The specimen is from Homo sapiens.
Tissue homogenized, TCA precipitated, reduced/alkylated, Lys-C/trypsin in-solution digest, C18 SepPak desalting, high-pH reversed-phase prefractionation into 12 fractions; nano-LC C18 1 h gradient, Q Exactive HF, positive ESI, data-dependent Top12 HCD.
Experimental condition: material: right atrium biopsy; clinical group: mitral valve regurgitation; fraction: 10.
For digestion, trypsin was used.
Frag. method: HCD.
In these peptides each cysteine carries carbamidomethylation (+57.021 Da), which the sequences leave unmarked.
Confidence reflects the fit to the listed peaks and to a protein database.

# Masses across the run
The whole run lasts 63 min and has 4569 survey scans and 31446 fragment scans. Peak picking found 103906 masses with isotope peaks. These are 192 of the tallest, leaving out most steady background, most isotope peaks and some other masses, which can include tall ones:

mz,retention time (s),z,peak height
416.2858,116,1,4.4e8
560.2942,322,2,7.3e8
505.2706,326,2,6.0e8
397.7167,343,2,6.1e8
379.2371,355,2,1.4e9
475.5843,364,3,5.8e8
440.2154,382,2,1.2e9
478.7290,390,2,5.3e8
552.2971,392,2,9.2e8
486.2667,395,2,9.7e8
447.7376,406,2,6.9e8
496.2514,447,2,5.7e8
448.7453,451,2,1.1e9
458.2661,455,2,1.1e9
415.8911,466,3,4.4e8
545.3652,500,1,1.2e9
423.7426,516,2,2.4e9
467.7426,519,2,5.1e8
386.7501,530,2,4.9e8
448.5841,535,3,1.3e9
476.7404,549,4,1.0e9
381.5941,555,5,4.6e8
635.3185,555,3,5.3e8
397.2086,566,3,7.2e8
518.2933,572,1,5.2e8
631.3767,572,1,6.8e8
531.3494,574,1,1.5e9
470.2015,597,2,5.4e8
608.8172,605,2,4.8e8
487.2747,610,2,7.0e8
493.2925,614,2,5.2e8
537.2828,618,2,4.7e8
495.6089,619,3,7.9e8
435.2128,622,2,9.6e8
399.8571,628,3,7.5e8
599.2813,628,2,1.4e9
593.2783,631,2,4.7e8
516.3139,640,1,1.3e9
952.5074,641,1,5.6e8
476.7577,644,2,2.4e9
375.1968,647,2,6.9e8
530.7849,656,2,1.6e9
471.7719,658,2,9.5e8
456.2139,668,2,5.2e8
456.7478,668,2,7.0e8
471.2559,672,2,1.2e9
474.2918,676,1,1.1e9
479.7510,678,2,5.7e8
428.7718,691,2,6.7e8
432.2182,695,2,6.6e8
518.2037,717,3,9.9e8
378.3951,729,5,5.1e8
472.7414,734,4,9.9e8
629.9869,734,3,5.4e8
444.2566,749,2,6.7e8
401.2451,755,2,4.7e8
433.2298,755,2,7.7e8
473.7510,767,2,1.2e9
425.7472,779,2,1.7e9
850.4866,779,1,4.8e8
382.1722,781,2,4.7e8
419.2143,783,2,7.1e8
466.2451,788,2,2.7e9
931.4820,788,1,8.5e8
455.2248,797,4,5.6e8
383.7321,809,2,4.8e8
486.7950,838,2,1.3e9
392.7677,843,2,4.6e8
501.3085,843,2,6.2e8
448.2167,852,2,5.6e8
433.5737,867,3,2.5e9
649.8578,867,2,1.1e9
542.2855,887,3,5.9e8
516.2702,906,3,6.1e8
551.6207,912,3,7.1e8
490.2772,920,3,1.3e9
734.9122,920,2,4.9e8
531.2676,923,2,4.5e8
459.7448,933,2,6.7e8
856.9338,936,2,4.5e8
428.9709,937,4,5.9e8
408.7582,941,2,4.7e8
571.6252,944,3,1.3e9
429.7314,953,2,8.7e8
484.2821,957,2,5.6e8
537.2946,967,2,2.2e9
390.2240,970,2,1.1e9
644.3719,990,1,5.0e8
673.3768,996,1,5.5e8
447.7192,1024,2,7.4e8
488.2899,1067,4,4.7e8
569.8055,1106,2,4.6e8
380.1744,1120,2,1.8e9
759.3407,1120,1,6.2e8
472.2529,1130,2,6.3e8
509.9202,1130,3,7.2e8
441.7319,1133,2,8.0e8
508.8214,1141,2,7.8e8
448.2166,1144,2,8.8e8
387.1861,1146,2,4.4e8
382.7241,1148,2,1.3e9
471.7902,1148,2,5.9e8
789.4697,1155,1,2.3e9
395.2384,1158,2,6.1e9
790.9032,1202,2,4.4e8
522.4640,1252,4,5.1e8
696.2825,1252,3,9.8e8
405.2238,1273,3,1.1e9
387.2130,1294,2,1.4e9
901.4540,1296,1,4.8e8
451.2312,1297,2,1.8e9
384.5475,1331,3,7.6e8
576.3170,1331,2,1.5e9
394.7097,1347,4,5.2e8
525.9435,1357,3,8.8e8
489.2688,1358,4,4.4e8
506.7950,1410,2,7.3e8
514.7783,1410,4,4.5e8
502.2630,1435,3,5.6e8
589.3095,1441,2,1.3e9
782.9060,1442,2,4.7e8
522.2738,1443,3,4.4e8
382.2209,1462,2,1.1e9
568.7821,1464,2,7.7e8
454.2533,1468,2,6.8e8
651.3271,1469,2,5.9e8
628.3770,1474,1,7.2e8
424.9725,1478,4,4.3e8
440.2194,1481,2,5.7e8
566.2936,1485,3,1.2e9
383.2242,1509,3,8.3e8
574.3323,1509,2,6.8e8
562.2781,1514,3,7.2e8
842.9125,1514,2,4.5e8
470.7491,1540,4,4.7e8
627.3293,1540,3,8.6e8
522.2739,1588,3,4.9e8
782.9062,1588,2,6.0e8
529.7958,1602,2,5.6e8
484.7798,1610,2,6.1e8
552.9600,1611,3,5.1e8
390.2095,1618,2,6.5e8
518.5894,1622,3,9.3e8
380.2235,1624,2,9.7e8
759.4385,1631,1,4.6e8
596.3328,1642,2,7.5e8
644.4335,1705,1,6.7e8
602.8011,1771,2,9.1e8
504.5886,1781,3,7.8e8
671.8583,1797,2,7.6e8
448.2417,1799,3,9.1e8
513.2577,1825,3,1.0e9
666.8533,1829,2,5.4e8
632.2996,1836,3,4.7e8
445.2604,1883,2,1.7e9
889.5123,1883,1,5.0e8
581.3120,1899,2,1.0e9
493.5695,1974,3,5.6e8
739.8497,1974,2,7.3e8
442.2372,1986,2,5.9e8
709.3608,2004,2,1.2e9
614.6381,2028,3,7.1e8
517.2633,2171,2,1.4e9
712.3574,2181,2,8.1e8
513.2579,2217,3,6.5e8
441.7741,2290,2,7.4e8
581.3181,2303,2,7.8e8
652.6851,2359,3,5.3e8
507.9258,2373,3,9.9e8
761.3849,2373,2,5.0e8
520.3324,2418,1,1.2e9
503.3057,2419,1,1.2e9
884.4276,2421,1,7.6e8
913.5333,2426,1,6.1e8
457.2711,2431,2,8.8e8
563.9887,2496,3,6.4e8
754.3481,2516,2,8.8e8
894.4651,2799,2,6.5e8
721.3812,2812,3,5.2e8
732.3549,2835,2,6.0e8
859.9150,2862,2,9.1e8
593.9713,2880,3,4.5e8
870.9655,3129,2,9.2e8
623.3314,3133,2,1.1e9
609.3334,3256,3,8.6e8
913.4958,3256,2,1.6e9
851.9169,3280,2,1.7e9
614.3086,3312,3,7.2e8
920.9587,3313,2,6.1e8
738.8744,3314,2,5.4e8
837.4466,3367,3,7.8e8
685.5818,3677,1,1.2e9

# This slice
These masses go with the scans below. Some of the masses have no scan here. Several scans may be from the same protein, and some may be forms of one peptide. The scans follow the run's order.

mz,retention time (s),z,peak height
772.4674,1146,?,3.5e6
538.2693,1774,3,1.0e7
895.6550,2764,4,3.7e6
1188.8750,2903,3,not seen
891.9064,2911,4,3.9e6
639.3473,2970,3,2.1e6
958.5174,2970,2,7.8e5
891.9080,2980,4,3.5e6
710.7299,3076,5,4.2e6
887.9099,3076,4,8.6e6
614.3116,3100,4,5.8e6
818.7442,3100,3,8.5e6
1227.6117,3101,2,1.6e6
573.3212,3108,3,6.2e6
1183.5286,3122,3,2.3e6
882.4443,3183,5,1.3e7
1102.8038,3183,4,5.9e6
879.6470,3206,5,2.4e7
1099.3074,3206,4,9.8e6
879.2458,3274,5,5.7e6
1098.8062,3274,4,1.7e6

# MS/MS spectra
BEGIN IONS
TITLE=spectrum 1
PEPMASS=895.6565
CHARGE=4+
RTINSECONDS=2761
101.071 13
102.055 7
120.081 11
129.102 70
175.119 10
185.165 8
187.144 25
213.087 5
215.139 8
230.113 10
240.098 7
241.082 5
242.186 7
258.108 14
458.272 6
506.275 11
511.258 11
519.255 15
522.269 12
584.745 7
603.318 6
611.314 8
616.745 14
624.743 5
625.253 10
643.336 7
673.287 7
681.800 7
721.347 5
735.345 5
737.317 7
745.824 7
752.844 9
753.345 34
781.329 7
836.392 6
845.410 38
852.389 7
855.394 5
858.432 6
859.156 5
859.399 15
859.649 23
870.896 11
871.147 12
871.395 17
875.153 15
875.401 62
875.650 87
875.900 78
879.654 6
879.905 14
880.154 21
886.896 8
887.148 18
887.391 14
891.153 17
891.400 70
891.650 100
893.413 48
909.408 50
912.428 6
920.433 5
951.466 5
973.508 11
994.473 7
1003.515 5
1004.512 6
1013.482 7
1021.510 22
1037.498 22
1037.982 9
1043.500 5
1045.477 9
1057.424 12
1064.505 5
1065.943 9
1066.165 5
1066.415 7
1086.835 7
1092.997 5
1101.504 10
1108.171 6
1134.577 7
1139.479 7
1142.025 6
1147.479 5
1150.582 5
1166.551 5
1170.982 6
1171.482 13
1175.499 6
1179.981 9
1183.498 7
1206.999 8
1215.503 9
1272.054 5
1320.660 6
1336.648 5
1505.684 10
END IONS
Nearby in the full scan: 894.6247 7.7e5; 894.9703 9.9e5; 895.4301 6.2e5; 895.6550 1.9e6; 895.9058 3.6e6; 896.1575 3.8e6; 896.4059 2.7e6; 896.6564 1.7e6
ID: QEMM[+15.9949]EYRHQIQSYTCEIDALKGTNDSLM[+15.9949]R
Probability correct: 0.55
Lower-ranked matches: QEM[+15.9949]MEYRHQIQSYTCEIDALKGTNDSLM[+15.9949]R (confidence 0.40)
Positional isomers that this scan does not fully resolve.
Source protein: Desmin (DES, P17661)
Fragment matches (first sequence): 891.650 (precursor-NH3++++ 13C), 891.400 (precursor-NH3++++), 909.408 (y8), 845.410 (y8-CH4SO), 1037.498 (y9), 880.154 (precursor-CH4SO++++ 13C2), 891.153 (precursor-H2O++++), 519.255 (y9++), 879.905 (precursor-CH4SO++++ 13C), 616.745 (b9-NH3++), 258.108 (b2), 1171.482 (b18-NH3++), 101.071 (a1), 522.269 (y4), 1057.424 (b16-NH3++), 973.508 (y9-CH4SO), 175.119 (y1), 230.113 (a2), 625.253 (b9++), 1215.503 (b19++), 1179.981 (b18++), 1045.477 (y18++), 1065.943 (b16++), 1206.999 (b19-NH3++), 611.314 (y11++), 1013.482 (y18-CH4SO++), 737.317 (b11-NH3++), 852.389 (y7), 1086.835 (b27+++), 673.287 (b10-NH3++), 102.055 (immonium E), 745.824 (b11++), 681.800 (b10++), 240.098 (b2-H2O), 458.272 (y4-CH4SO), 879.654 (precursor-CH4SO++++), 1170.982 (b18-H2O++), 1108.171 (y27+++), 241.082 (b2-NH3), 920.433 (y16++), 1336.648 (y12), 1150.582 (y10), 1064.505 (y26+++), 1272.054 (b20++)

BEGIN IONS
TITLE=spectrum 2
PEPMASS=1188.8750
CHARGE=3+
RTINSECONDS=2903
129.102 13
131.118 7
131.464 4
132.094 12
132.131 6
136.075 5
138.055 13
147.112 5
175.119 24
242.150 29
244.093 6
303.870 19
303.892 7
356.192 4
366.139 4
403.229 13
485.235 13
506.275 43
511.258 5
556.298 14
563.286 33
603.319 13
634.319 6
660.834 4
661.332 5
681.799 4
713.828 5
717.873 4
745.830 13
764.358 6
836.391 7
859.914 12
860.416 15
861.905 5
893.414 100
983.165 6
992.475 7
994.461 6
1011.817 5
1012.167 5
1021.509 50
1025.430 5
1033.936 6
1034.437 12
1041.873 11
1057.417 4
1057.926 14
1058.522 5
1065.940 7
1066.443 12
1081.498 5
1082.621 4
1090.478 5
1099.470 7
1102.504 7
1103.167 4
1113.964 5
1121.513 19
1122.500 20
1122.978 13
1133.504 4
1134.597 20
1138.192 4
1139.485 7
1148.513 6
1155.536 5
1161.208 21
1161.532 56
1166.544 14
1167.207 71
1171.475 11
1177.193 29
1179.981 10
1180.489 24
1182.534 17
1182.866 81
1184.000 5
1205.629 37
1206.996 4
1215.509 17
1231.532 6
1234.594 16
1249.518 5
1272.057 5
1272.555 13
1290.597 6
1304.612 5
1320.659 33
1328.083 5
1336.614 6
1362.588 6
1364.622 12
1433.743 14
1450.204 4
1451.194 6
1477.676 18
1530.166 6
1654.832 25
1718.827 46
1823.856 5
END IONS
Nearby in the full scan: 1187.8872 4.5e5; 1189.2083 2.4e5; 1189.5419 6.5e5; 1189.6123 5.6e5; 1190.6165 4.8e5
ID: QEM[+15.9949]MEYRHQIQSYTCEIDALKGTNDSLMR via the M+1 peak
Probability correct: 0.50
Lower-ranked matches: QEMM[+15.9949]EYRHQIQSYTCEIDALKGTNDSLMR via the M+1 peak (confidence 0.50)
Positional isomers that this scan does not fully resolve.
Source protein: Desmin (DES, P17661)
Fragment matches (first sequence): 893.414 (y8), 1182.866 (precursor-NH3+++), 1167.207 (precursor-CH4SO+++), 1021.509 (y9), 506.275 (y4), 1205.629 (y11), 1320.659 (y12), 242.150 (int. QI), 175.119 (y1), 1180.489 (b18++ 13C), 1134.597 (y10), 1215.509 (b19++), 1182.534 (precursor-H2O+++), 1433.743 (y13), 1057.926 (b16-NH3++ 13C), 1272.555 (b20++ 13C), 603.319 (y11++), 745.830 (b11++), 1364.622 (b22++), 1066.443 (b16++ 13C), 1171.475 (b18-NH3++), 1179.981 (b18++), 836.391 (y7), 1065.940 (b16++), 1362.588 (b10), 1290.597 (y22++), 1113.964 (b17-NH3++), 1249.518 (b9), 511.258 (y9++), 1272.057 (b20++), 861.905 (y15++), 661.332 (y12++ 13C), 1823.856 (y16), 136.075 (immonium Y), 1057.417 (b16-NH3++), 1206.996 (b19-NH3++), 660.834 (y12++), 1450.204 (y24++), 681.799 (b10++)

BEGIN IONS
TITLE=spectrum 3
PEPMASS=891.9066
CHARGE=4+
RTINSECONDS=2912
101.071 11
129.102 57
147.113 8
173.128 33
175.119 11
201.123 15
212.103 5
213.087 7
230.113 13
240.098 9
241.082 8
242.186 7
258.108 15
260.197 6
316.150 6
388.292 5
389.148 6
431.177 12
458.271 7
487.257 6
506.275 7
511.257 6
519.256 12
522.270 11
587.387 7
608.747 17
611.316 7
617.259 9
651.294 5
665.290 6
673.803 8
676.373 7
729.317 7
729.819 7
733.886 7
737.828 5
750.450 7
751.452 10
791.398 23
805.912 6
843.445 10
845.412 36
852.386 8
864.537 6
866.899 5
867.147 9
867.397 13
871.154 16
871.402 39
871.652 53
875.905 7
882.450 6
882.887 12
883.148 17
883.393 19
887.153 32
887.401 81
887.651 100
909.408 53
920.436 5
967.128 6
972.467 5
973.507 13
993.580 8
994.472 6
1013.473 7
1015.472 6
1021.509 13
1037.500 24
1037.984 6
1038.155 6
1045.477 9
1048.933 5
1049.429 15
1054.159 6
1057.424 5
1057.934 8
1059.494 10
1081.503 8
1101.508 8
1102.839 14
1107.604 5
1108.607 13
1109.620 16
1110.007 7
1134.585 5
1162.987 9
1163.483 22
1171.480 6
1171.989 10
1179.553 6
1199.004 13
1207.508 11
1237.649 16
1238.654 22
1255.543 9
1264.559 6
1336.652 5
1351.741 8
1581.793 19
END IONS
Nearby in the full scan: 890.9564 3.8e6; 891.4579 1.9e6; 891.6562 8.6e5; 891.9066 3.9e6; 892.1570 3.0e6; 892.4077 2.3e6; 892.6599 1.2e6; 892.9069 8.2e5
ID: QEMMEYRHQIQSYTCEIDALKGTNDSLM[+15.9949]R via the M+1 peak
Probability correct: 0.99
Source protein: Desmin (DES, P17661)
Fragment matches: 887.651 (precursor-NH3++++ 13C), 887.401 (precursor-NH3++++), 909.408 (y8), 845.412 (y8-CH4SO), 887.153 (precursor-H2O++++), 1037.500 (y9), 1163.483 (b18-NH3++), 608.747 (b9-NH3++), 258.108 (b2), 1049.429 (b16-NH3++), 1102.839 (y27+++), 973.507 (y9-CH4SO), 1199.004 (b19-NH3++), 230.113 (a2), 519.256 (y9++), 101.071 (a1), 1207.508 (b19++), 522.270 (y4), 175.119 (y1), 1171.989 (b18++), 1045.477 (y18++), 240.098 (b2-H2O), 1255.543 (b20-NH3++), 1162.987 (b18-H2O++), 617.259 (b9++), 673.803 (b10++), 1057.934 (b16++), 852.386 (y7), 241.082 (b2-NH3), 1013.473 (y18-CH4SO++), 458.271 (y4-CH4SO), 611.316 (y11++), 729.819 (b11-NH3++ 13C), 729.317 (b11-NH3++), 389.148 (b3), 487.257 (y9-CH4SO++), 316.150 (int. DSL), 665.290 (b10-NH3++), 1015.472 (y25+++), 920.436 (y16++), 1048.933 (b16-H2O++), 1336.652 (y12), 972.467 (y24+++), 737.828 (b11++)

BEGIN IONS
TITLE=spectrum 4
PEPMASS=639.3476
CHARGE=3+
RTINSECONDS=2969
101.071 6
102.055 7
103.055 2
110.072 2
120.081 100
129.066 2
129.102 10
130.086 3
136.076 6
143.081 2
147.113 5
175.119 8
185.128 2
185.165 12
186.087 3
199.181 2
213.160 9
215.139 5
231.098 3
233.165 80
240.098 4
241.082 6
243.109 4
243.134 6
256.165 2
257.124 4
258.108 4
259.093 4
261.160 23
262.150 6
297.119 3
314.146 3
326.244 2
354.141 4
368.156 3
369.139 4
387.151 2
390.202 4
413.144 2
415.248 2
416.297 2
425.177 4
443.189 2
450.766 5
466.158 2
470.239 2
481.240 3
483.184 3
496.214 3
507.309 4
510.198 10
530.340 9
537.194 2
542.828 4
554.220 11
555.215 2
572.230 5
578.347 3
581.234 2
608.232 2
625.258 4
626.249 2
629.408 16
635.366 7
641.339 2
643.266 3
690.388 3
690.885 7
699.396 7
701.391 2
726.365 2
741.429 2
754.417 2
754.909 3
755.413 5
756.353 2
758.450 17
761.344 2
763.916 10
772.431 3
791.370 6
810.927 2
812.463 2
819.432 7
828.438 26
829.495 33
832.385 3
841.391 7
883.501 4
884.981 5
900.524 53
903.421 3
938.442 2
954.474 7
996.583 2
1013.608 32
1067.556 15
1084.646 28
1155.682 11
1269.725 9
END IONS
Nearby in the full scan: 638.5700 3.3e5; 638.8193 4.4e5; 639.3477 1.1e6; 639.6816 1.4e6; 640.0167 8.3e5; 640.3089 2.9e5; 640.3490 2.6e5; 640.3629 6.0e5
ID: FLEQ[+0.9840]QNAALAAEVNRLK
Probability correct: 0.95
Lower-ranked matches: FLEQQ[+0.9840]NAALAAEVNRLK (confidence 0.05)
Positional isomers that this scan does not fully resolve.
Source protein: Desmin (DES, P17661)
Fragment matches (first sequence): 120.081 (immonium F), 233.165 (a2), 900.524 (y8), 829.495 (y7), 1013.608 (y9), 1084.646 (y10), 828.438 (y15++), 261.160 (b2), 758.450 (y6), 629.408 (y5), 1155.682 (y11), 129.102 (y1-H2O), 763.916 (y14++), 530.340 (y4), 1269.725 (y12), 819.432 (y15-H2O++), 635.366 (y12++), 699.396 (y13++), 690.885 (y13-NH3++), 102.055 (immonium E), 243.134 (int. LE), 101.071 (immonium Q), 241.082 (int. EQ[+0.9840]-H2O), 147.113 (y1), 884.981 (y16++), 755.413 (y14-H2O++ 13C), 450.766 (y8++), 215.139 (int. LE-CO), 369.139 (int. EQ[+0.9840]Q-H2O), 243.109 (int. QN), 390.202 (b3), 507.309 (y9++), 258.108 (int. Q[+0.9840]Q), 257.124 (int. NAA), 883.501 (y8-NH3), 542.828 (y10++), 259.093 (int. EQ[+0.9840]), 690.388 (y13-H2O++), 903.421 (b8), 578.347 (y11++), 130.086 (y1-NH3), 754.909 (y14-H2O++), 314.146 (int. QNA), 186.087 (int. NA), 832.385 (b7), 231.098 (int. EQ[+0.9840]-CO), 416.297 (y3), 761.344 (b6), 415.248 (y7++), 443.189 (int. Q[+0.9840]QNA), 812.463 (y7-NH3), 387.151 (int. EQ[+0.9840]Q), 185.128 (int. AL), 256.165 (int. AAL), 741.429 (y6-NH3), 996.583 (y9-NH3), 143.081 (int. AA)

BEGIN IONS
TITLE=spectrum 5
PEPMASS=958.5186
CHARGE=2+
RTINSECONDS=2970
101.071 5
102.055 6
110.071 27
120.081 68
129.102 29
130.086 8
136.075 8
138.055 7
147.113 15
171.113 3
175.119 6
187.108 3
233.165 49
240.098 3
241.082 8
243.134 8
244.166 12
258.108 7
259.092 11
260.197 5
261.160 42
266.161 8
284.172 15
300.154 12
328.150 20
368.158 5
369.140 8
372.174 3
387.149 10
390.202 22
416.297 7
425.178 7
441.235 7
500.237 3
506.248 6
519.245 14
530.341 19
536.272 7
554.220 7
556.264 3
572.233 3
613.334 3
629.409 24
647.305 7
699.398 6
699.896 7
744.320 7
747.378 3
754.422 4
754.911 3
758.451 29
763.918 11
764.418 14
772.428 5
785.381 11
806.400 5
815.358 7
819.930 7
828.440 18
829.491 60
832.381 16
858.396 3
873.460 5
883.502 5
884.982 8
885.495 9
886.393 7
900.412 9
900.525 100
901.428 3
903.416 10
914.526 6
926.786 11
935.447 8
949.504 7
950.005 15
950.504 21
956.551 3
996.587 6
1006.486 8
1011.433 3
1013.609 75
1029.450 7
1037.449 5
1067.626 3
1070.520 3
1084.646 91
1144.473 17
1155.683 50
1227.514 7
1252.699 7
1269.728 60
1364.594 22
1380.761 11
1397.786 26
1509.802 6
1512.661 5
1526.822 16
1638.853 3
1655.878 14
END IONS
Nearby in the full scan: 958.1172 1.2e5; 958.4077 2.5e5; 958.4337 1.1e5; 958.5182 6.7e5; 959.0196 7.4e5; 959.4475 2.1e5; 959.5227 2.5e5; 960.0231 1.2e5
Same neutral mass as scan 4, in a different charge state and at about the same time. The peaks in common include scan 4's y9, y10, y11, y12, y13++, y14++, y15++ and y16++.
ID: FLEQ[+0.9840]QNAALAAEVNRLK
Probability correct: 0.99
Source protein: Desmin (DES, P17661)
Fragment matches: 900.525 (y8), 1084.646 (y10), 1013.609 (y9), 120.081 (immonium F), 829.491 (y7), 1269.728 (y12), 1155.683 (y11), 233.165 (a2), 261.160 (b2), 129.102 (y1-H2O), 758.451 (y6), 1397.786 (y13), 629.409 (y5), 390.202 (b3), 950.504 (precursor-NH3++ 13C), 530.341 (y4), 828.440 (y15++), 1526.822 (y14), 832.381 (b7), 147.113 (y1), 950.005 (precursor-NH3++), 519.245 (b4), 1655.878 (y15), 764.418 (y14++ 13C), 300.154 (int. AEV), 1380.761 (y13-NH3), 763.918 (y14++), 259.092 (int. EQ[+0.9840]), 903.416 (b8), 387.149 (int. EQ[+0.9840]Q), 884.982 (y16++), 369.140 (int. EQ[+0.9840]Q-H2O), 241.082 (int. EQ[+0.9840]-H2O), 243.134 (int. LE), 130.086 (y1-NH3), 1252.699 (y12-NH3), 416.297 (y3), 949.504 (precursor-H2O++), 815.358 (b7-NH3), 744.320 (b6-NH3), 647.305 (b5), 258.108 (int. Q[+0.9840]Q), 699.896 (y13++ 13C), 886.393 (b8-NH3), 699.398 (y13++), 1509.802 (y14-NH3), 102.055 (immonium E), 996.587 (y9-NH3), 883.502 (y8-NH3), 260.197 (y2), 101.071 (immonium Q), 1067.626 (y10-NH3), 500.237 (int. LEQ[+0.9840]Q), 372.174 (int. LEQ[+0.9840]), 754.911 (y14-H2O++), 1070.520 (b10-NH3)

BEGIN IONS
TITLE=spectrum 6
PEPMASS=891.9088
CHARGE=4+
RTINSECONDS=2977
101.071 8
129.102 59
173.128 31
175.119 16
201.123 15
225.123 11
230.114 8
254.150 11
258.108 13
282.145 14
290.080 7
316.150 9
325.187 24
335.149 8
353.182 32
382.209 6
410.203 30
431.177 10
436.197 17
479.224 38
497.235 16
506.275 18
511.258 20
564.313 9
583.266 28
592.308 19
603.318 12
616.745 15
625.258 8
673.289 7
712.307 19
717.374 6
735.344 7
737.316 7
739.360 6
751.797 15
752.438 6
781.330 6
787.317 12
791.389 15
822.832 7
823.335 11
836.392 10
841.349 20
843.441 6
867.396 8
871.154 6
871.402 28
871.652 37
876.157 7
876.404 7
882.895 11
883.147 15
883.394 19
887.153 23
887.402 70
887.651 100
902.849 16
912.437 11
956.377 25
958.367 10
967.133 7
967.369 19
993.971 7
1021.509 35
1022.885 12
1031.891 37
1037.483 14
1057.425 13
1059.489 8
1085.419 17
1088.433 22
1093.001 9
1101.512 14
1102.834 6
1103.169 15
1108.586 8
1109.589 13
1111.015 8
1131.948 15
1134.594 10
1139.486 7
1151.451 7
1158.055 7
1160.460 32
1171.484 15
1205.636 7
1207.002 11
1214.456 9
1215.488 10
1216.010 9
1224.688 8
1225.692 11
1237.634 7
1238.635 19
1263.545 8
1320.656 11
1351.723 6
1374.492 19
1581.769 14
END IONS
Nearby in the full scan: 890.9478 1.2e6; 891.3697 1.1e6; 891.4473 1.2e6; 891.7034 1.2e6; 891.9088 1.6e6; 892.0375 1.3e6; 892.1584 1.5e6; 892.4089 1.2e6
ID: QEMM[+15.9949]EYRHQIQSYTCEIDALKGTNDSLMR via the M+1 peak
Probability correct: 0.50
Lower-ranked matches: QEM[+15.9949]MEYRHQIQSYTCEIDALKGTNDSLMR via the M+1 peak (confidence 0.45)
Positional isomers that this scan does not fully resolve.
Source protein: Desmin (DES, P17661)
Fragment matches (first sequence): 887.651 (precursor-NH3++++ 13C), 887.402 (precursor-NH3++++), 1021.509 (y9), 887.153 (precursor-H2O++++), 511.258 (y9++), 967.369 (b7-NH3), 506.275 (y4), 175.119 (y1), 1103.169 (y27+++ 13C), 1171.484 (b18-NH3++), 616.745 (b9-NH3++), 1037.483 (y18++), 1101.512 (y19++), 258.108 (b2), 1057.425 (b16-NH3++), 603.318 (y11++), 1207.002 (b19-NH3++), 912.437 (y16++), 1320.656 (y12), 1134.594 (y10), 836.392 (y7), 316.150 (int. DSL), 1093.001 (y19-NH3++), 230.114 (a2), 1263.545 (b20-NH3++), 625.258 (b9++), 101.071 (a1), 1205.636 (y11), 1158.055 (y20++), 737.316 (b11-NH3++), 673.289 (b10-NH3++), 735.344 (y6), 967.133 (y24+++), 993.971 (y17++), 717.374 (y13++), 1102.834 (y27+++)

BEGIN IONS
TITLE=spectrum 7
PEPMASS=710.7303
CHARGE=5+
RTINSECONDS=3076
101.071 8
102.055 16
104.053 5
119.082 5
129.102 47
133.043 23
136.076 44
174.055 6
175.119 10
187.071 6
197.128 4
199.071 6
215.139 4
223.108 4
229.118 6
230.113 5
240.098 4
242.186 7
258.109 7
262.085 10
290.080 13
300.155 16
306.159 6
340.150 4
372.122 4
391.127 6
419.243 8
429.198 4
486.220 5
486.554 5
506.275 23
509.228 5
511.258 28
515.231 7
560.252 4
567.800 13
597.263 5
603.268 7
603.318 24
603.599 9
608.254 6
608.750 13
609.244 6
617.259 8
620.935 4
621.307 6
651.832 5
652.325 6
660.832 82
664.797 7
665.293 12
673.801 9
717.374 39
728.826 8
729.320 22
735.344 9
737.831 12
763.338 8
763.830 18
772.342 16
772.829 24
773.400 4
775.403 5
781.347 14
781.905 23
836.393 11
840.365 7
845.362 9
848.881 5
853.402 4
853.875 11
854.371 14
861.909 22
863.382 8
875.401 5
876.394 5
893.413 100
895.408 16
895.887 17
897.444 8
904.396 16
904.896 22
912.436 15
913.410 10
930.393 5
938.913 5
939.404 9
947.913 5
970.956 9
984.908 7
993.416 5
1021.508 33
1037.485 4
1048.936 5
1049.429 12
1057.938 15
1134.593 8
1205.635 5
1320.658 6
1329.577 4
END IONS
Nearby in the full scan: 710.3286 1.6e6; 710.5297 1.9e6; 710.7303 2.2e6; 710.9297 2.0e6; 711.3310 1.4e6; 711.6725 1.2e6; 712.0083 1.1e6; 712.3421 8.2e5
ID: QEMMEYRHQIQSYTCEIDALKGTNDSLMR via the M+2 peak
Probability correct: 0.99
Source protein: Desmin (DES, P17661)
Fragment matches: 893.413 (y8), 660.832 (y12++), 136.076 (immonium Y), 717.374 (y13++), 1021.508 (y9), 511.258 (y9++), 772.829 (b12-NH3++), 603.318 (y11++), 506.275 (y4), 133.043 (immonium C(cam)), 861.909 (y15++), 904.896 (b14-NH3++), 729.320 (b11-NH3++), 102.055 (immonium E), 300.155 (int. IDA), 772.342 (b12-H2O++), 904.396 (b14-H2O++), 1057.938 (b16++), 912.436 (y16++), 854.371 (b13-NH3++), 781.347 (b12++), 567.800 (y10++), 608.750 (b9-NH3++), 290.080 (int. CE), 665.293 (b10-NH3++), 737.831 (b11++), 1049.429 (b16-NH3++), 836.393 (y7), 853.875 (b13-H2O++), 262.085 (int. TC), 175.119 (y1), 913.410 (b14++), 673.801 (b10++), 735.344 (y6), 101.071 (a1), 1134.593 (y10), 728.826 (b11-H2O++), 419.243 (y3), 617.259 (b9++), 984.908 (b15-NH3++), 242.186 (int. LK), 258.109 (b2), 664.797 (b10-H2O++), 306.159 (y2), 187.071 (int. DA), 1320.658 (y12), 608.254 (b9-H2O++), 391.127 (int. TCE), 652.325 (y12-NH3++), 621.307 (y5), 229.118 (int. ID), 651.832 (y12-H2O++), 230.113 (a2), 1205.635 (y11), 875.401 (y8-H2O), 993.416 (b15++), 1048.936 (b16-H2O++), 876.394 (y8-NH3), 104.053 (immonium M), 372.122 (b3-NH3), 429.198 (int. EIDA), 240.098 (b2-H2O), 1329.577 (b10-NH3), 853.402 (y15-NH3++), 1037.485 (y18++)

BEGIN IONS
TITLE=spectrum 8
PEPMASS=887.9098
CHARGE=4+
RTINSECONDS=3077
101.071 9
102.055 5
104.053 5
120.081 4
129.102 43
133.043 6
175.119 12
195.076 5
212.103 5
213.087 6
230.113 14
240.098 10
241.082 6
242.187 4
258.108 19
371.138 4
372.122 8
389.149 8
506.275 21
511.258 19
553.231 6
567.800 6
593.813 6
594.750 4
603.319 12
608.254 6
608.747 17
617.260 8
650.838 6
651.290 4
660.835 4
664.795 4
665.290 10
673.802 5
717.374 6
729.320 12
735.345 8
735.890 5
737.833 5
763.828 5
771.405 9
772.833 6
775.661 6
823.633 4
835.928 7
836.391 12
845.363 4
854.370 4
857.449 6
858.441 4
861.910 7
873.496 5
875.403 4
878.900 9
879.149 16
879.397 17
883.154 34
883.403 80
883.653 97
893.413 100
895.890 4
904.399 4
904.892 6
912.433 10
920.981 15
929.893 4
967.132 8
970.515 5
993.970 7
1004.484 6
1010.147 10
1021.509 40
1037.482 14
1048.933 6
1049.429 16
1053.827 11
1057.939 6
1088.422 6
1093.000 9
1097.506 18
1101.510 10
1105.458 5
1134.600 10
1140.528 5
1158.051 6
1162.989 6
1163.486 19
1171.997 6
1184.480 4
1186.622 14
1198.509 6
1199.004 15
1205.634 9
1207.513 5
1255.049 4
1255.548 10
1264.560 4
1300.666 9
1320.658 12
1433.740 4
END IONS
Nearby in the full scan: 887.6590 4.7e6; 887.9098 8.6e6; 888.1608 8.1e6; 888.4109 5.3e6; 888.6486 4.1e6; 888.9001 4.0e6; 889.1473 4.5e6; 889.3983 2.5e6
ID: QEMMEYRHQIQSYTCEIDALKGTNDSLMR via the M+1 peak
Probability correct: 0.99
Source protein: Desmin (DES, P17661)
Fragment matches: 893.413 (y8), 883.653 (precursor-NH3++++ 13C), 883.403 (precursor-NH3++++), 1021.509 (y9), 883.154 (precursor-H2O++++), 506.275 (y4), 1163.486 (b18-NH3++), 511.258 (y9++), 258.108 (b2), 1097.506 (y27+++), 608.747 (b9-NH3++), 1049.429 (b16-NH3++), 1199.004 (b19-NH3++), 1037.482 (y18++), 230.113 (a2), 1320.658 (y12), 836.391 (y7), 603.319 (y11++), 729.320 (b11-NH3++), 175.119 (y1), 1053.827 (y26+++), 912.433 (y16++), 1010.147 (y25+++), 1134.600 (y10), 1101.510 (y19++), 240.098 (b2-H2O), 1255.548 (b20-NH3++), 665.290 (b10-NH3++), 1093.000 (y19-NH3++), 1205.634 (y11), 101.071 (a1), 617.260 (b9++), 967.132 (y24+++), 372.122 (b3-NH3), 735.345 (y6), 389.149 (b3), 993.970 (y17++), 861.910 (y15++), 1171.997 (b18++), 241.082 (b2-NH3), 1088.422 (b8-NH3), 1198.509 (b19-H2O++), 1048.933 (b16-H2O++), 1162.989 (b18-H2O++), 553.231 (b8++), 133.043 (immonium C(cam)), 567.800 (y10++), 904.892 (b14-NH3++), 1004.484 (y9-NH3), 1158.051 (y20++), 772.833 (b12-NH3++), 717.374 (y13++), 1057.939 (b16++), 608.254 (b9-H2O++), 1207.513 (b19++), 104.053 (immonium M), 1105.458 (b8), 673.802 (b10++), 102.055 (immonium E), 1140.528 (y28+++), 737.833 (b11++), 854.370 (b13-NH3++), 875.403 (y8-H2O), 242.187 (int. LK), 904.399 (b14-H2O++), 1255.049 (b20-H2O++), 664.795 (b10-H2O++), 1433.740 (y13), 371.138 (b3-H2O), 660.835 (y12++)

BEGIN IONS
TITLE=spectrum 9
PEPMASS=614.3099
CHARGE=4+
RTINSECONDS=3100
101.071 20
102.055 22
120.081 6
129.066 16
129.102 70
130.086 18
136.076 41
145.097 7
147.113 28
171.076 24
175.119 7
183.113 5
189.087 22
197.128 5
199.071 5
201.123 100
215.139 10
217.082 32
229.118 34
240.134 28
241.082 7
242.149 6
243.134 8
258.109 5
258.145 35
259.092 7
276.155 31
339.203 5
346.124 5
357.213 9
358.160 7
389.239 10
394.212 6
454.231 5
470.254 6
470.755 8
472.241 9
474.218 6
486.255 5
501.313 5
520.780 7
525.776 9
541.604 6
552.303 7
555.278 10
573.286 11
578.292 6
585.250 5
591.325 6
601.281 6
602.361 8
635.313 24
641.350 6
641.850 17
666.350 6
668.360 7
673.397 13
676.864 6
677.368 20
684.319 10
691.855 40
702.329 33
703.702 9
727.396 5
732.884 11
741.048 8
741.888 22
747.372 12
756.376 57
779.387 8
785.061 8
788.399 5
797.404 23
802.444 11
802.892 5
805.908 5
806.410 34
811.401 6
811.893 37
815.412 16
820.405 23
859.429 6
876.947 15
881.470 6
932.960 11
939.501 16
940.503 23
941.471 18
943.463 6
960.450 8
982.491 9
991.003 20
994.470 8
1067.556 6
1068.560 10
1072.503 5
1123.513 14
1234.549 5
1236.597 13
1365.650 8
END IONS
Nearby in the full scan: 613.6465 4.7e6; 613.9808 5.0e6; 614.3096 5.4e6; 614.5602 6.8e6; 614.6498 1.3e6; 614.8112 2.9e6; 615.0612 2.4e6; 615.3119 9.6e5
ID: TN[+0.9840]EKVELQELNDRFANYIEK
Probability correct: 0.98
Source protein: Desmin (DES, P17661)
Fragment matches: 201.123 (int. VE-CO), 129.102 (y1-H2O), 756.376 (y12++), 136.076 (immonium Y), 691.855 (y11++), 811.893 (y13-NH3++), 258.145 (y2-H2O), 229.118 (int. VE), 702.329 (b6), 217.082 (b2), 276.155 (y2), 147.113 (y1), 635.313 (y10++), 820.405 (y13++), 797.404 (b7-H2O), 189.087 (a2), 102.055 (immonium E), 101.071 (immonium Q), 991.003 (y16++), 130.086 (y1-NH3), 941.471 (y15++), 815.412 (b7), 876.947 (y14++), 747.372 (y12-H2O++), 932.960 (y15-NH3++), 573.286 (b5), 389.239 (y3), 215.139 (int. EL-CO), 684.319 (b6-H2O), 555.278 (b5-H2O), 982.491 (y16-NH3++), 472.241 (b8++), 703.702 (y17+++), 357.213 (int. EKV), 785.061 (y19+++), 243.134 (int. EL), 520.780 (y8++), 552.303 (y4), 666.350 (y5), 578.292 (y9++), 474.218 (b4), 859.429 (b14++), 120.081 (immonium F), 811.401 (y13-H2O++), 242.149 (int. LQ), 943.463 (b8), 346.124 (b3), 199.071 (b2-H2O), 258.109 (int. QE), 486.255 (int. EKVE), 339.203 (int. EKV-H2O)

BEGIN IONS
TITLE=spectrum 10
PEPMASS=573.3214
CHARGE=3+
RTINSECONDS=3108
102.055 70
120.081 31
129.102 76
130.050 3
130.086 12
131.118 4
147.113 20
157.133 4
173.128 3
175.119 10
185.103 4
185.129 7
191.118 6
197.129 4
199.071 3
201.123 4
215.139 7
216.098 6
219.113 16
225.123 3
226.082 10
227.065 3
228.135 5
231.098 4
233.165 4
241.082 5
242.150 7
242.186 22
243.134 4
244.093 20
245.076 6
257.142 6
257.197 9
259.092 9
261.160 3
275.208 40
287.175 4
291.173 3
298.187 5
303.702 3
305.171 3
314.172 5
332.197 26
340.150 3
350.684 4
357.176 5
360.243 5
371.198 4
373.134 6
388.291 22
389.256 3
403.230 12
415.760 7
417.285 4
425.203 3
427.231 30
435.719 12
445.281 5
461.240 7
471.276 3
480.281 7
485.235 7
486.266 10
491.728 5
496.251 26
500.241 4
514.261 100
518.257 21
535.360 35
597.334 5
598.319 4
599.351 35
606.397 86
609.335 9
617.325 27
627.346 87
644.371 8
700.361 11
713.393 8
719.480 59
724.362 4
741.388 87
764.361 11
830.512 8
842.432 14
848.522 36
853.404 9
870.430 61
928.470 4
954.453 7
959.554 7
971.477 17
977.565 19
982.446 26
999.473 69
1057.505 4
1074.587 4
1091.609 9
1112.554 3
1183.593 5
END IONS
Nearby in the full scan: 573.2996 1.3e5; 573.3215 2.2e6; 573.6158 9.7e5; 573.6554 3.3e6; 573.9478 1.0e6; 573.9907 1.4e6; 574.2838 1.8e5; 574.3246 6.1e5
ID: [+27.9949]-RIESLNEEIAFLKK
Probability correct: 0.80
Source protein: Desmin (DES, P17661), if the peptide is right
Fragment matches: 514.261 (b4), 741.388 (b6), 627.346 (b5), 606.397 (y5), 129.102 (y1-H2O), 102.055 (immonium E), 999.473 (b8), 870.430 (b7), 719.480 (y6), 275.208 (y2), 848.522 (y7), 599.351 (a5), 535.360 (y4), 120.081 (immonium F), 427.231 (b3), 982.446 (b8-NH3), 496.251 (b4-H2O), 332.197 (int. IAF), 242.186 (int. LK), 388.291 (y3), 244.093 (int. NE), 147.113 (y1), 977.565 (y8), 971.477 (a8), 219.113 (int. AF), 842.432 (a7), 435.719 (b7++), 130.086 (y1-NH3), 226.082 (int. NE-H2O), 486.266 (a4), 259.092 (int. EE), 853.404 (b7-NH3), 257.197 (y2-H2O), 1091.609 (y9), 609.335 (b5-H2O), 830.512 (y7-H2O), 713.393 (a6), 415.760 (y7-H2O++), 480.281 (y8-H2O++), 215.139 (int. IE-CO), 185.129 (int. IA), 959.554 (y8-H2O), 461.240 (int. EIAF), 373.134 (int. NEE), 191.118 (int. AF-CO), 216.098 (int. NE-CO), 298.187 (b2), 360.243 (y6++), 445.281 (int. IAFL), 314.172 (b5++), 357.176 (int. LNE), 241.082 (int. EE-H2O), 491.728 (b8-NH3++), 1183.593 (b10), 228.135 (int. LN), 185.103 (b1), 157.133 (int. IA-CO), 243.134 (int. IE), 724.362 (b6-NH3), 201.123 (int. SL), 500.241 (b8++), 1074.587 (y9-NH3), 233.165 (int. FL-CO), 371.198 (b6++), 231.098 (int. EE-CO), 173.128 (int. SL-CO), 1112.554 (b9), 389.256 (int. FLK), 261.160 (int. FL), 225.123 (int. IE-H2O), 303.702 (y5++), 305.171 (b5-H2O++)

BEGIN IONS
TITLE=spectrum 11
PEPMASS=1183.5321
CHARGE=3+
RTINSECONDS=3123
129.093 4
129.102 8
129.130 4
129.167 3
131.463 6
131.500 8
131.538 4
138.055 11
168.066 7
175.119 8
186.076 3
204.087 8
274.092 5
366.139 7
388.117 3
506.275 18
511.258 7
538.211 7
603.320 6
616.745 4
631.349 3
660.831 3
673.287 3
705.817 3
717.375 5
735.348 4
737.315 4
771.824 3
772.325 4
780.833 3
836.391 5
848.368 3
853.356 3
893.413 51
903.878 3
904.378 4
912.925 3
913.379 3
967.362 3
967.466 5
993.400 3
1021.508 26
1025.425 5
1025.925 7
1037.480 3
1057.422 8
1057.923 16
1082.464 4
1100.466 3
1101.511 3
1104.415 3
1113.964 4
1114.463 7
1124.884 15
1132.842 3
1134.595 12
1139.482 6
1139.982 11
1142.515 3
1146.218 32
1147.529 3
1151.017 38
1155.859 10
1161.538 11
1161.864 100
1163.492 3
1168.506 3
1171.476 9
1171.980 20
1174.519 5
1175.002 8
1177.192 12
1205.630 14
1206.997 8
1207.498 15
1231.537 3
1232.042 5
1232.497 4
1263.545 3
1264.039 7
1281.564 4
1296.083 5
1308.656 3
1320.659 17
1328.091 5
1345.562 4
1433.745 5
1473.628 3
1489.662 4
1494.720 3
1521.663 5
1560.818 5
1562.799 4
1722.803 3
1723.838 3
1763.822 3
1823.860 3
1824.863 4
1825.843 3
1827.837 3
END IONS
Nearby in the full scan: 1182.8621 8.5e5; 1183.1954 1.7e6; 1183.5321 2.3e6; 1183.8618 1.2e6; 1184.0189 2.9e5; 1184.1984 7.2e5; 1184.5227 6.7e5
ID: QEMMEYRHQIQSYTCEIDALKGTNDSLMR via the M+1 peak
Probability correct: 0.90
Source protein: Desmin (DES, P17661)
Fragment matches: 893.413 (y8), 1021.508 (y9), 1171.980 (b18++), 506.275 (y4), 1320.659 (y12), 1057.923 (b16++), 1207.498 (b19++), 1205.630 (y11), 1177.192 (precursor-H2O+++), 1134.595 (y10), 175.119 (y1), 511.258 (y9++), 1264.039 (b20++), 1114.463 (b17++), 603.320 (y11++), 836.391 (y7), 1328.091 (b21++), 1521.663 (b25++), 1433.745 (y13), 717.375 (y13++), 1824.863 (y16 13C), 1562.799 (y14), 735.348 (y6), 1722.803 (y15), 660.831 (y12++), 1037.480 (y18++), 1823.860 (y16), 1101.511 (y19++), 1163.492 (b18-NH3++)

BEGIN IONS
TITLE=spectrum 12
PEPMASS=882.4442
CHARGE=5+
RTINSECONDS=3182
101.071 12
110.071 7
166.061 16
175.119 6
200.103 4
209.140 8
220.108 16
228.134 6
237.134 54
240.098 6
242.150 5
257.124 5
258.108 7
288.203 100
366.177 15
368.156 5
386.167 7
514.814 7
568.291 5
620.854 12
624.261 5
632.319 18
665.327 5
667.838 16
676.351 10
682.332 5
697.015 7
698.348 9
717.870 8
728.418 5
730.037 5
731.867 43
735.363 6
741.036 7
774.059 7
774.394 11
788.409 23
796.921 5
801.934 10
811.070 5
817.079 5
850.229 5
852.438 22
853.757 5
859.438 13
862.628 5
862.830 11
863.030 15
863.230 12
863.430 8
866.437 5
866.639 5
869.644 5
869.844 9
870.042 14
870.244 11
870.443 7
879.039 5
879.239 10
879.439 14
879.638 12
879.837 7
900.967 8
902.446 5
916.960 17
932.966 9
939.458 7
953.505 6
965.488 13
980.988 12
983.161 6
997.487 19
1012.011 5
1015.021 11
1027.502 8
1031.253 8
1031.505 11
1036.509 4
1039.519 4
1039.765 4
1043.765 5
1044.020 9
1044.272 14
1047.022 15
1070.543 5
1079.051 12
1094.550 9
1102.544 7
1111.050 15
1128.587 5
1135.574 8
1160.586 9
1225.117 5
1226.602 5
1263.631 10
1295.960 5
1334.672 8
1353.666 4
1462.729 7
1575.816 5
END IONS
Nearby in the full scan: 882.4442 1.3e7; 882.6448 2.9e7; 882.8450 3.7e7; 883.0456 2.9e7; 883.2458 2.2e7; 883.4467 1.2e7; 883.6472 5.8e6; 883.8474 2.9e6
ID: VHEEEIRELQAQLQEQQVQVEM[+15.9949]DM[+15.9949]SKPDLTAALRDIR
Probability correct: 0.99
Source protein: Desmin (DES, P17661)
Fragment matches: 288.203 (y2), 237.134 (b2), 731.867 (b12++), 788.409 (b13++), 852.438 (b14++), 997.487 (y17++), 632.319 (b10++), 916.960 (b15++), 667.838 (b11++), 1111.050 (y19++), 863.030 (y36^5 13C2), 1047.022 (y18++), 366.177 (b3), 870.042 (precursor-CH4SO^5 13C2), 879.439 (precursor-NH3^5 13C2), 965.488 (y17-CH4SO++), 863.230 (y36^5 13C3), 101.071 (immonium Q), 980.988 (b16++), 879.638 (precursor-NH3^5 13C3), 620.854 (y11++), 1079.051 (y19-CH4SO++), 870.244 (precursor-CH4SO^5 13C3), 774.394 (y20+++ 13C), 862.830 (y36^5 13C), 1015.021 (y18-CH4SO++), 1263.631 (b10), 801.934 (y14++), 879.239 (precursor-NH3^5 13C), 869.844 (precursor-CH4SO^5 13C), 1160.586 (y20++), 932.966 (y16++), 1094.550 (b18++), 698.348 (y18+++), 209.140 (a2), 1334.672 (b11), 1135.574 (b9), 900.967 (y16-CH4SO++), 741.036 (y19+++), 514.814 (y9++), 774.059 (y20+++), 1462.729 (b12), 110.071 (immonium H), 1102.544 (y19-NH3++), 697.015 (b17+++), 386.167 (int. QEQ), 258.108 (int. QE), 240.098 (int. QE-H2O), 228.134 (int. QV), 175.119 (y1), 728.418 (y13++), 1575.816 (b13), 242.150 (int. LQ), 879.039 (precursor-NH3^5), 862.628 (y36^5), 368.156 (int. QEQ-H2O), 902.446 (y23+++), 869.644 (precursor-CH4SO^5), 624.261 (b5), 1128.587 (y20-CH4SO++), 665.327 (y17+++), 568.291 (b9++), 730.037 (b18+++), 257.124 (int. QQ), 1036.509 (b17-NH3++), 200.103 (int. QA)

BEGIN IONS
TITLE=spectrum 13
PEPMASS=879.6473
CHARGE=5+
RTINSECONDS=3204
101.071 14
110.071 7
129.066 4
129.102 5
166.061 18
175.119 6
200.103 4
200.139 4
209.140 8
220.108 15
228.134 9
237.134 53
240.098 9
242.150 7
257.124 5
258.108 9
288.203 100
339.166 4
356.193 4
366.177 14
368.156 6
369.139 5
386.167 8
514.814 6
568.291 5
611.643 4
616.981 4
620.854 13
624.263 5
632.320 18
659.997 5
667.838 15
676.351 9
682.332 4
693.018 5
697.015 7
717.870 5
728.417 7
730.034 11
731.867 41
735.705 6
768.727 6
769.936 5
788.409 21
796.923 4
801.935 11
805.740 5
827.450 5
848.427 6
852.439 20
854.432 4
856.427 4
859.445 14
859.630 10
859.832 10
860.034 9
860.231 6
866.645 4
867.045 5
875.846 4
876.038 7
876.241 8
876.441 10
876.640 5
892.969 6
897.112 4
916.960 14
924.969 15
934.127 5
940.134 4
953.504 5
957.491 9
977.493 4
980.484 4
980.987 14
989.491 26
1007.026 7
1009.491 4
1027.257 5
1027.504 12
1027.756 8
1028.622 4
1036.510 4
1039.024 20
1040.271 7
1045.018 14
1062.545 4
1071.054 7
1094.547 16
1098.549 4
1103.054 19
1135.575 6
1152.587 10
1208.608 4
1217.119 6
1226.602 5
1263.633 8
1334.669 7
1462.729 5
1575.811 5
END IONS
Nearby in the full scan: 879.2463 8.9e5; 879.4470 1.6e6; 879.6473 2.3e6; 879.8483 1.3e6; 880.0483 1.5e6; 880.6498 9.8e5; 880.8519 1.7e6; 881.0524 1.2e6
ID: VHEEEIRELQAQLQEQQVQVEMDM[+15.9949]SKPDLTAALRDIR via the M+2 peak
Probability correct: 0.98
Source protein: Desmin (DES, P17661)
Fragment matches: 288.203 (y2), 237.134 (b2), 731.867 (b12++), 989.491 (y17++), 788.409 (b13++), 852.439 (b14++), 1039.024 (y18++), 1103.054 (y19++), 632.320 (b10++), 1094.547 (b18++), 667.838 (b11++), 924.969 (y16++), 980.987 (b16++), 859.445 (y15++), 916.960 (b15++), 1045.018 (b17++), 101.071 (immonium Q), 366.177 (b3), 620.854 (y11++), 801.935 (y14++), 730.034 (b18+++), 1152.587 (y20++), 957.491 (y17-CH4SO++), 258.108 (int. QE), 228.134 (int. QV), 240.098 (int. QE-H2O), 209.140 (a2), 1263.633 (b10), 386.167 (int. QEQ), 1007.026 (y18-CH4SO++), 1071.054 (y19-CH4SO++), 728.417 (y13++), 697.015 (b17+++), 110.071 (immonium H), 242.150 (int. LQ), 1334.669 (b11), 1135.575 (b9), 735.705 (y19+++), 175.119 (y1), 368.156 (int. QEQ-H2O), 514.814 (y9++), 892.969 (y16-CH4SO++), 768.727 (y20+++), 257.124 (int. QQ), 568.291 (b9++), 1462.729 (b12), 805.740 (b20+++), 693.018 (y18+++), 769.936 (y14-CH4SO++), 827.450 (y15-CH4SO++), 659.997 (y17+++), 1575.811 (b13), 624.263 (b5), 200.139 (int. QV-CO), 1028.622 (y9), 1036.510 (b17-NH3++), 200.103 (int. QA), 356.193 (int. QQV), 875.846 (precursor-NH3^5), 616.981 (y16+++), 977.493 (y25+++), 897.112 (y23+++), 611.643 (b15+++), 980.484 (y17-H2O++)

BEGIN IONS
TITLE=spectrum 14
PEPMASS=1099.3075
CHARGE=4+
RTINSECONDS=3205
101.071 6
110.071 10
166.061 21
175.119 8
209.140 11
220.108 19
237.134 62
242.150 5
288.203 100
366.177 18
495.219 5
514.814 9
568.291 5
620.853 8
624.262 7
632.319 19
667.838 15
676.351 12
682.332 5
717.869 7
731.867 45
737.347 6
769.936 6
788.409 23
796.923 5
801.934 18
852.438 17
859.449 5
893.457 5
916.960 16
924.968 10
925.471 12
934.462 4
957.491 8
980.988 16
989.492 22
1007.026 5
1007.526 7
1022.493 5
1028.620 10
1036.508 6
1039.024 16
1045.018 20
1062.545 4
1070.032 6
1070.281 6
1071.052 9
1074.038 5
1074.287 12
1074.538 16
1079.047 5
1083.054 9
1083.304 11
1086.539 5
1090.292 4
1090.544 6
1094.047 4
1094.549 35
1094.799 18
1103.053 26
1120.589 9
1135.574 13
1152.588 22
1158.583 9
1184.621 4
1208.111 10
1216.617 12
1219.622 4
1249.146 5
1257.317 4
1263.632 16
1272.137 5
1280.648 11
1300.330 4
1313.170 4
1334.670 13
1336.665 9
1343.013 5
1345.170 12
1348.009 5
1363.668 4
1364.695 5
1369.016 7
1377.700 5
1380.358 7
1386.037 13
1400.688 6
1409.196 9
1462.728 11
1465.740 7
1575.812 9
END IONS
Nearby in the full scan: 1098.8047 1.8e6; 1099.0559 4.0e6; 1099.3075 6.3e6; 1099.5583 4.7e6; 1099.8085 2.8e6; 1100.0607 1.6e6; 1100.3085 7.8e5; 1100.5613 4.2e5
ID: VHEEEIRELQAQLQEQQVQVEMDM[+15.9949]SKPDLTAALRDIR via the M+2 peak
Probability correct: 0.98
Source protein: Desmin (DES, P17661)
Fragment matches: 288.203 (y2), 237.134 (b2), 731.867 (b12++), 1094.549 (b18++), 1103.053 (y19++), 788.409 (b13++), 1152.588 (y20++), 989.492 (y17++), 1045.018 (b17++), 632.319 (b10++), 801.934 (y14++), 366.177 (b3), 852.438 (b14++), 1263.632 (b10), 916.960 (b15++), 1074.538 (y36++++ 13C2), 980.988 (b16++), 1039.024 (y18++), 667.838 (b11++), 1386.037 (y35+++), 1135.574 (b9), 1334.670 (b11), 1216.617 (y21++), 1345.170 (y23++), 925.471 (y16++ 13C), 1074.287 (y36++++ 13C), 1462.728 (b12), 209.140 (a2), 1280.648 (y22++), 110.071 (immonium H), 1208.111 (b20++), 1028.620 (y9), 924.968 (y16++), 514.814 (y9++), 1409.196 (y24++), 1120.589 (y20-CH4SO++), 1575.812 (b13), 1071.052 (y19-CH4SO++), 1158.583 (b19++), 1336.665 (y23-NH3++), 175.119 (y1), 957.491 (y17-CH4SO++), 620.853 (y11++), 1465.740 (y25++), 1007.526 (y18-CH4SO++ 13C), 624.262 (b5), 1036.508 (b17-NH3++), 1400.688 (y24-NH3++), 737.347 (b6), 101.071 (immonium Q), 769.936 (y14-CH4SO++), 1074.038 (y36++++), 1022.493 (b8), 859.449 (y15++), 1086.539 (y28+++), 1272.137 (y22-NH3++), 1343.013 (y34+++), 495.219 (b4), 242.150 (int. LQ), 1007.026 (y18-CH4SO++), 568.291 (b9++), 1313.170 (y23-CH4SO++), 1184.621 (y21-CH4SO++), 1094.047 (y19-H2O++)

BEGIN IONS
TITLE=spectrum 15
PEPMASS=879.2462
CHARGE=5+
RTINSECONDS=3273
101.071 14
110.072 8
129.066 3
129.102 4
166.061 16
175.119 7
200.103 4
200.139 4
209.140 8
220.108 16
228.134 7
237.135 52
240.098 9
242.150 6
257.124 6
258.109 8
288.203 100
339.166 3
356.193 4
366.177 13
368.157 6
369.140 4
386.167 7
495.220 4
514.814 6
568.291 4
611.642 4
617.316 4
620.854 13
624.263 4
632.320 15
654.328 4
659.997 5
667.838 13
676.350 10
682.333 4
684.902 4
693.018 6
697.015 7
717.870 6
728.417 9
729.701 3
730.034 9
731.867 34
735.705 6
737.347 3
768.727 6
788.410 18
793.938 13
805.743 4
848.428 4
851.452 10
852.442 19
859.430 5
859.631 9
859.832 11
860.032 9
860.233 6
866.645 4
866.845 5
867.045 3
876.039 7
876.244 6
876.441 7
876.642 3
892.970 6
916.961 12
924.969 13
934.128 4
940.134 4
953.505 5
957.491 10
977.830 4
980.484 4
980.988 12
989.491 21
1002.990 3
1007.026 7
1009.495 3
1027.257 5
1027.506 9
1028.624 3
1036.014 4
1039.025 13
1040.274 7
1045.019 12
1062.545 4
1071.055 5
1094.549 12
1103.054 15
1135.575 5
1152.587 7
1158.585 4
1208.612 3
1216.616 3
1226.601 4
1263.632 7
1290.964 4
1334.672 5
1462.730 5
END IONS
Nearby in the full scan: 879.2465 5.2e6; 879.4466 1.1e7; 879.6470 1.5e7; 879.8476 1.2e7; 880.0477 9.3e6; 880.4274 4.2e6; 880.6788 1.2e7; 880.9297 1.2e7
Compared with scan 12, this peptide measures about 15.99 Da lighter. Recurring here: scan 12's b17+++, b18++, b18+++, y1, y2, y9++, y11++ and y13++. Moved by the same mass, divided by the ion's charge: scan 12's y14++ to 793.938, y16++ to 924.969, y17++ to 989.491, y17+++ to 659.997, y18++ to 1039.025.
ID: VHEEEIRELQAQLQEQQVQVEM[+15.9949]DMSKPDLTAALRDIR
Probability correct: 0.98
Source protein: Desmin (DES, P17661)
Fragment matches: 288.203 (y2), 237.135 (b2), 731.867 (b12++), 989.491 (y17++), 852.442 (b14++), 788.410 (b13++), 632.320 (b10++), 1103.054 (y19++), 101.071 (immonium Q), 667.838 (b11++), 793.938 (y14++), 1039.025 (y18++), 924.969 (y16++), 620.854 (y11++), 366.177 (b3), 1094.549 (b18++), 916.961 (b15++), 1045.019 (b17++), 980.988 (b16++), 859.832 (y36^5 13C2), 957.491 (y17-CH4SO++), 851.452 (y15++), 728.417 (y13++), 860.032 (y36^5 13C3), 730.034 (b18+++), 859.631 (y36^5 13C), 240.098 (int. QE-H2O), 209.140 (a2), 258.109 (int. QE), 110.072 (immonium H), 697.015 (b17+++), 228.134 (int. QV), 1152.587 (y20++), 386.167 (int. QEQ), 175.119 (y1), 1263.632 (b10), 1007.026 (y18-CH4SO++), 242.150 (int. LQ), 257.124 (int. QQ), 768.727 (y20+++), 735.705 (y19+++), 693.018 (y18+++), 514.814 (y9++), 892.970 (y16-CH4SO++), 368.157 (int. QEQ-H2O), 1135.575 (b9), 1071.055 (y19-CH4SO++), 659.997 (y17+++), 1334.672 (b11), 1462.730 (b12), 859.430 (y36^5), 568.291 (b9++), 980.484 (y17-H2O++), 805.743 (b20+++), 200.139 (int. QV-CO), 611.642 (b15+++), 654.328 (b16+++), 624.263 (b5), 684.902 (y12++), 495.220 (b4), 1036.014 (b17-H2O++), 1158.585 (b19++), 356.193 (int. QQV), 200.103 (int. QA), 1028.624 (y9), 1216.616 (y21++), 737.347 (b6)

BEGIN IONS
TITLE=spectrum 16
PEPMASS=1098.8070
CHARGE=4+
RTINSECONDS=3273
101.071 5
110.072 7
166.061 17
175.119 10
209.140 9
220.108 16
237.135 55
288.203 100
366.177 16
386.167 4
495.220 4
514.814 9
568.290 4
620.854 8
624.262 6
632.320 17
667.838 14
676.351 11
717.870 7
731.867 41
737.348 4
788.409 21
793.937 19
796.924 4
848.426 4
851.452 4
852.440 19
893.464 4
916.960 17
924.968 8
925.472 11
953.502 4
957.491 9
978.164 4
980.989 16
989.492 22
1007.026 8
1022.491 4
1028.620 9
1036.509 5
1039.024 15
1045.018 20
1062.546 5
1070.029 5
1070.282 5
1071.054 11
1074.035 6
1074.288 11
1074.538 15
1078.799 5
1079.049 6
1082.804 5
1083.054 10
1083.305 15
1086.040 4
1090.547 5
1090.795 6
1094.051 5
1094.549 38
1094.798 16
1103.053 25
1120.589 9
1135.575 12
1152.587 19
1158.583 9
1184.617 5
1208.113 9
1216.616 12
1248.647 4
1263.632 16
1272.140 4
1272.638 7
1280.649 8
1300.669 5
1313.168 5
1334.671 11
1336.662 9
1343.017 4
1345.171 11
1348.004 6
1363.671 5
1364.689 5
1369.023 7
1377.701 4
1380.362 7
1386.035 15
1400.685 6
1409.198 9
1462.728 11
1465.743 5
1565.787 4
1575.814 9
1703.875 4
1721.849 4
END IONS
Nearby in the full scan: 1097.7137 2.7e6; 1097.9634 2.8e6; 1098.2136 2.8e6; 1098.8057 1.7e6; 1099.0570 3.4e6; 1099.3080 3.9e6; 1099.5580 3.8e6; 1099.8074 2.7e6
Same neutral mass as scan 15, in a different charge state and at about the same time. Recurring here: that scan's y14++, y15++, y16++, y17++, y18++, y19++, y20++ and y21++.
ID: VHEEEIRELQAQLQEQQVQVEM[+15.9949]DMSKPDLTAALRDIR
Probability correct: 0.98
Source protein: Desmin (DES, P17661)
Fragment matches: 288.203 (y2), 237.135 (b2), 731.867 (b12++), 1094.549 (b18++), 1103.053 (y19++), 989.492 (y17++), 788.409 (b13++), 1045.018 (b17++), 1152.587 (y20++), 793.937 (y14++), 852.440 (b14++), 916.960 (b15++), 632.320 (b10++), 980.989 (b16++), 366.177 (b3), 1263.632 (b10), 1039.024 (y18++), 1386.035 (y35+++), 1074.538 (y36++++ 13C2), 1083.305 (precursor-CH4SO++++ 13C2), 667.838 (b11++), 1135.575 (b9), 1216.616 (y21++), 1334.671 (b11), 925.472 (y16++ 13C), 1345.171 (y23++), 1071.054 (y19-CH4SO++), 1074.288 (y36++++ 13C), 1462.728 (b12), 1083.054 (precursor-CH4SO++++ 13C), 175.119 (y1), 514.814 (y9++), 1158.583 (b19++), 1028.620 (y9), 1120.589 (y20-CH4SO++), 209.140 (a2), 957.491 (y17-CH4SO++), 1575.814 (b13), 1336.662 (y23-NH3++), 1208.113 (b20++), 1409.198 (y24++), 620.854 (y11++), 1280.649 (y22++), 1007.026 (y18-CH4SO++), 924.968 (y16++), 1272.638 (b21++), 110.072 (immonium H), 624.262 (b5), 1074.035 (y36++++), 1400.685 (y24-NH3++), 1094.051 (y19-H2O++), 1082.804 (precursor-CH4SO++++), 1036.509 (b17-NH3++), 101.071 (immonium Q), 1184.617 (y21-CH4SO++), 1465.743 (y25++), 1313.168 (y23-CH4SO++), 737.348 (b6), 495.220 (b4), 1343.017 (y34+++), 1248.647 (y22-CH4SO++), 386.167 (int. QEQ), 1703.875 (b14), 851.452 (y15++), 1086.040 (b18-NH3++), 568.290 (b9++), 1022.491 (b8), 1272.140 (y22-NH3++)

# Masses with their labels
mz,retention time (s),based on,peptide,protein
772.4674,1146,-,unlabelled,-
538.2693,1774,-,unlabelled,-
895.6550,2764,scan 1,QEMM[+15.9949]EYRHQIQSYTCEIDALKGTNDSLM[+15.9949]R (site uncertain),DES
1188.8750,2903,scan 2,QEM[+15.9949]MEYRHQIQSYTCEIDALKGTNDSLMR via the M+1 peak (site uncertain),DES
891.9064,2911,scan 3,QEMMEYRHQIQSYTCEIDALKGTNDSLM[+15.9949]R via the M+1 peak,DES
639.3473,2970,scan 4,FLEQ[+0.9840]QNAALAAEVNRLK (site uncertain),DES
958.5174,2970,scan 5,FLEQ[+0.9840]QNAALAAEVNRLK,DES
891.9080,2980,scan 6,QEMM[+15.9949]EYRHQIQSYTCEIDALKGTNDSLMR via the M+1 peak (site uncertain),DES
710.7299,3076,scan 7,QEMMEYRHQIQSYTCEIDALKGTNDSLMR via the M+2 peak,DES
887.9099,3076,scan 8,QEMMEYRHQIQSYTCEIDALKGTNDSLMR via the M+1 peak,DES
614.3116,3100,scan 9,TN[+0.9840]EKVELQELNDRFANYIEK,DES
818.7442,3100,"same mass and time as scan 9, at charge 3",TN[+0.9840]EKVELQELNDRFANYIEK,DES
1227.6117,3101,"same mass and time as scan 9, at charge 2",TN[+0.9840]EKVELQELNDRFANYIEK,DES
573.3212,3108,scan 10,[+27.9949]-RIESLNEEIAFLKK (uncertain),"DES, if the peptide is right"
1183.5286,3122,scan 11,QEMMEYRHQIQSYTCEIDALKGTNDSLMR via the M+1 peak,DES
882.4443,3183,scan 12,VHEEEIRELQAQLQEQQVQVEM[+15.9949]DM[+15.9949]SKPDLTAALRDIR,DES
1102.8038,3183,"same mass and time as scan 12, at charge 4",VHEEEIRELQAQLQEQQVQVEM[+15.9949]DM[+15.9949]SKPDLTAALRDIR,DES
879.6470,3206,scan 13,VHEEEIRELQAQLQEQQVQVEMDM[+15.9949]SKPDLTAALRDIR via the M+2 peak,DES
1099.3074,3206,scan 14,VHEEEIRELQAQLQEQQVQVEMDM[+15.9949]SKPDLTAALRDIR via the M+2 peak,DES
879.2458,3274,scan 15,VHEEEIRELQAQLQEQQVQVEM[+15.9949]DMSKPDLTAALRDIR,DES
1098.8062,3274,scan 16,VHEEEIRELQAQLQEQQVQVEM[+15.9949]DMSKPDLTAALRDIR,DES

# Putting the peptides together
- Scans 1, 2, 3, 4, 5, 6, 7, 8, 9, 11, 12, 13, 14, 15 and 16: 4 peptides of Desmin (DES, P17661). These scans cover residues 106-125, 128-144, 242-278 and 319-347 of its 470 residues. Scan 10 may belong here too.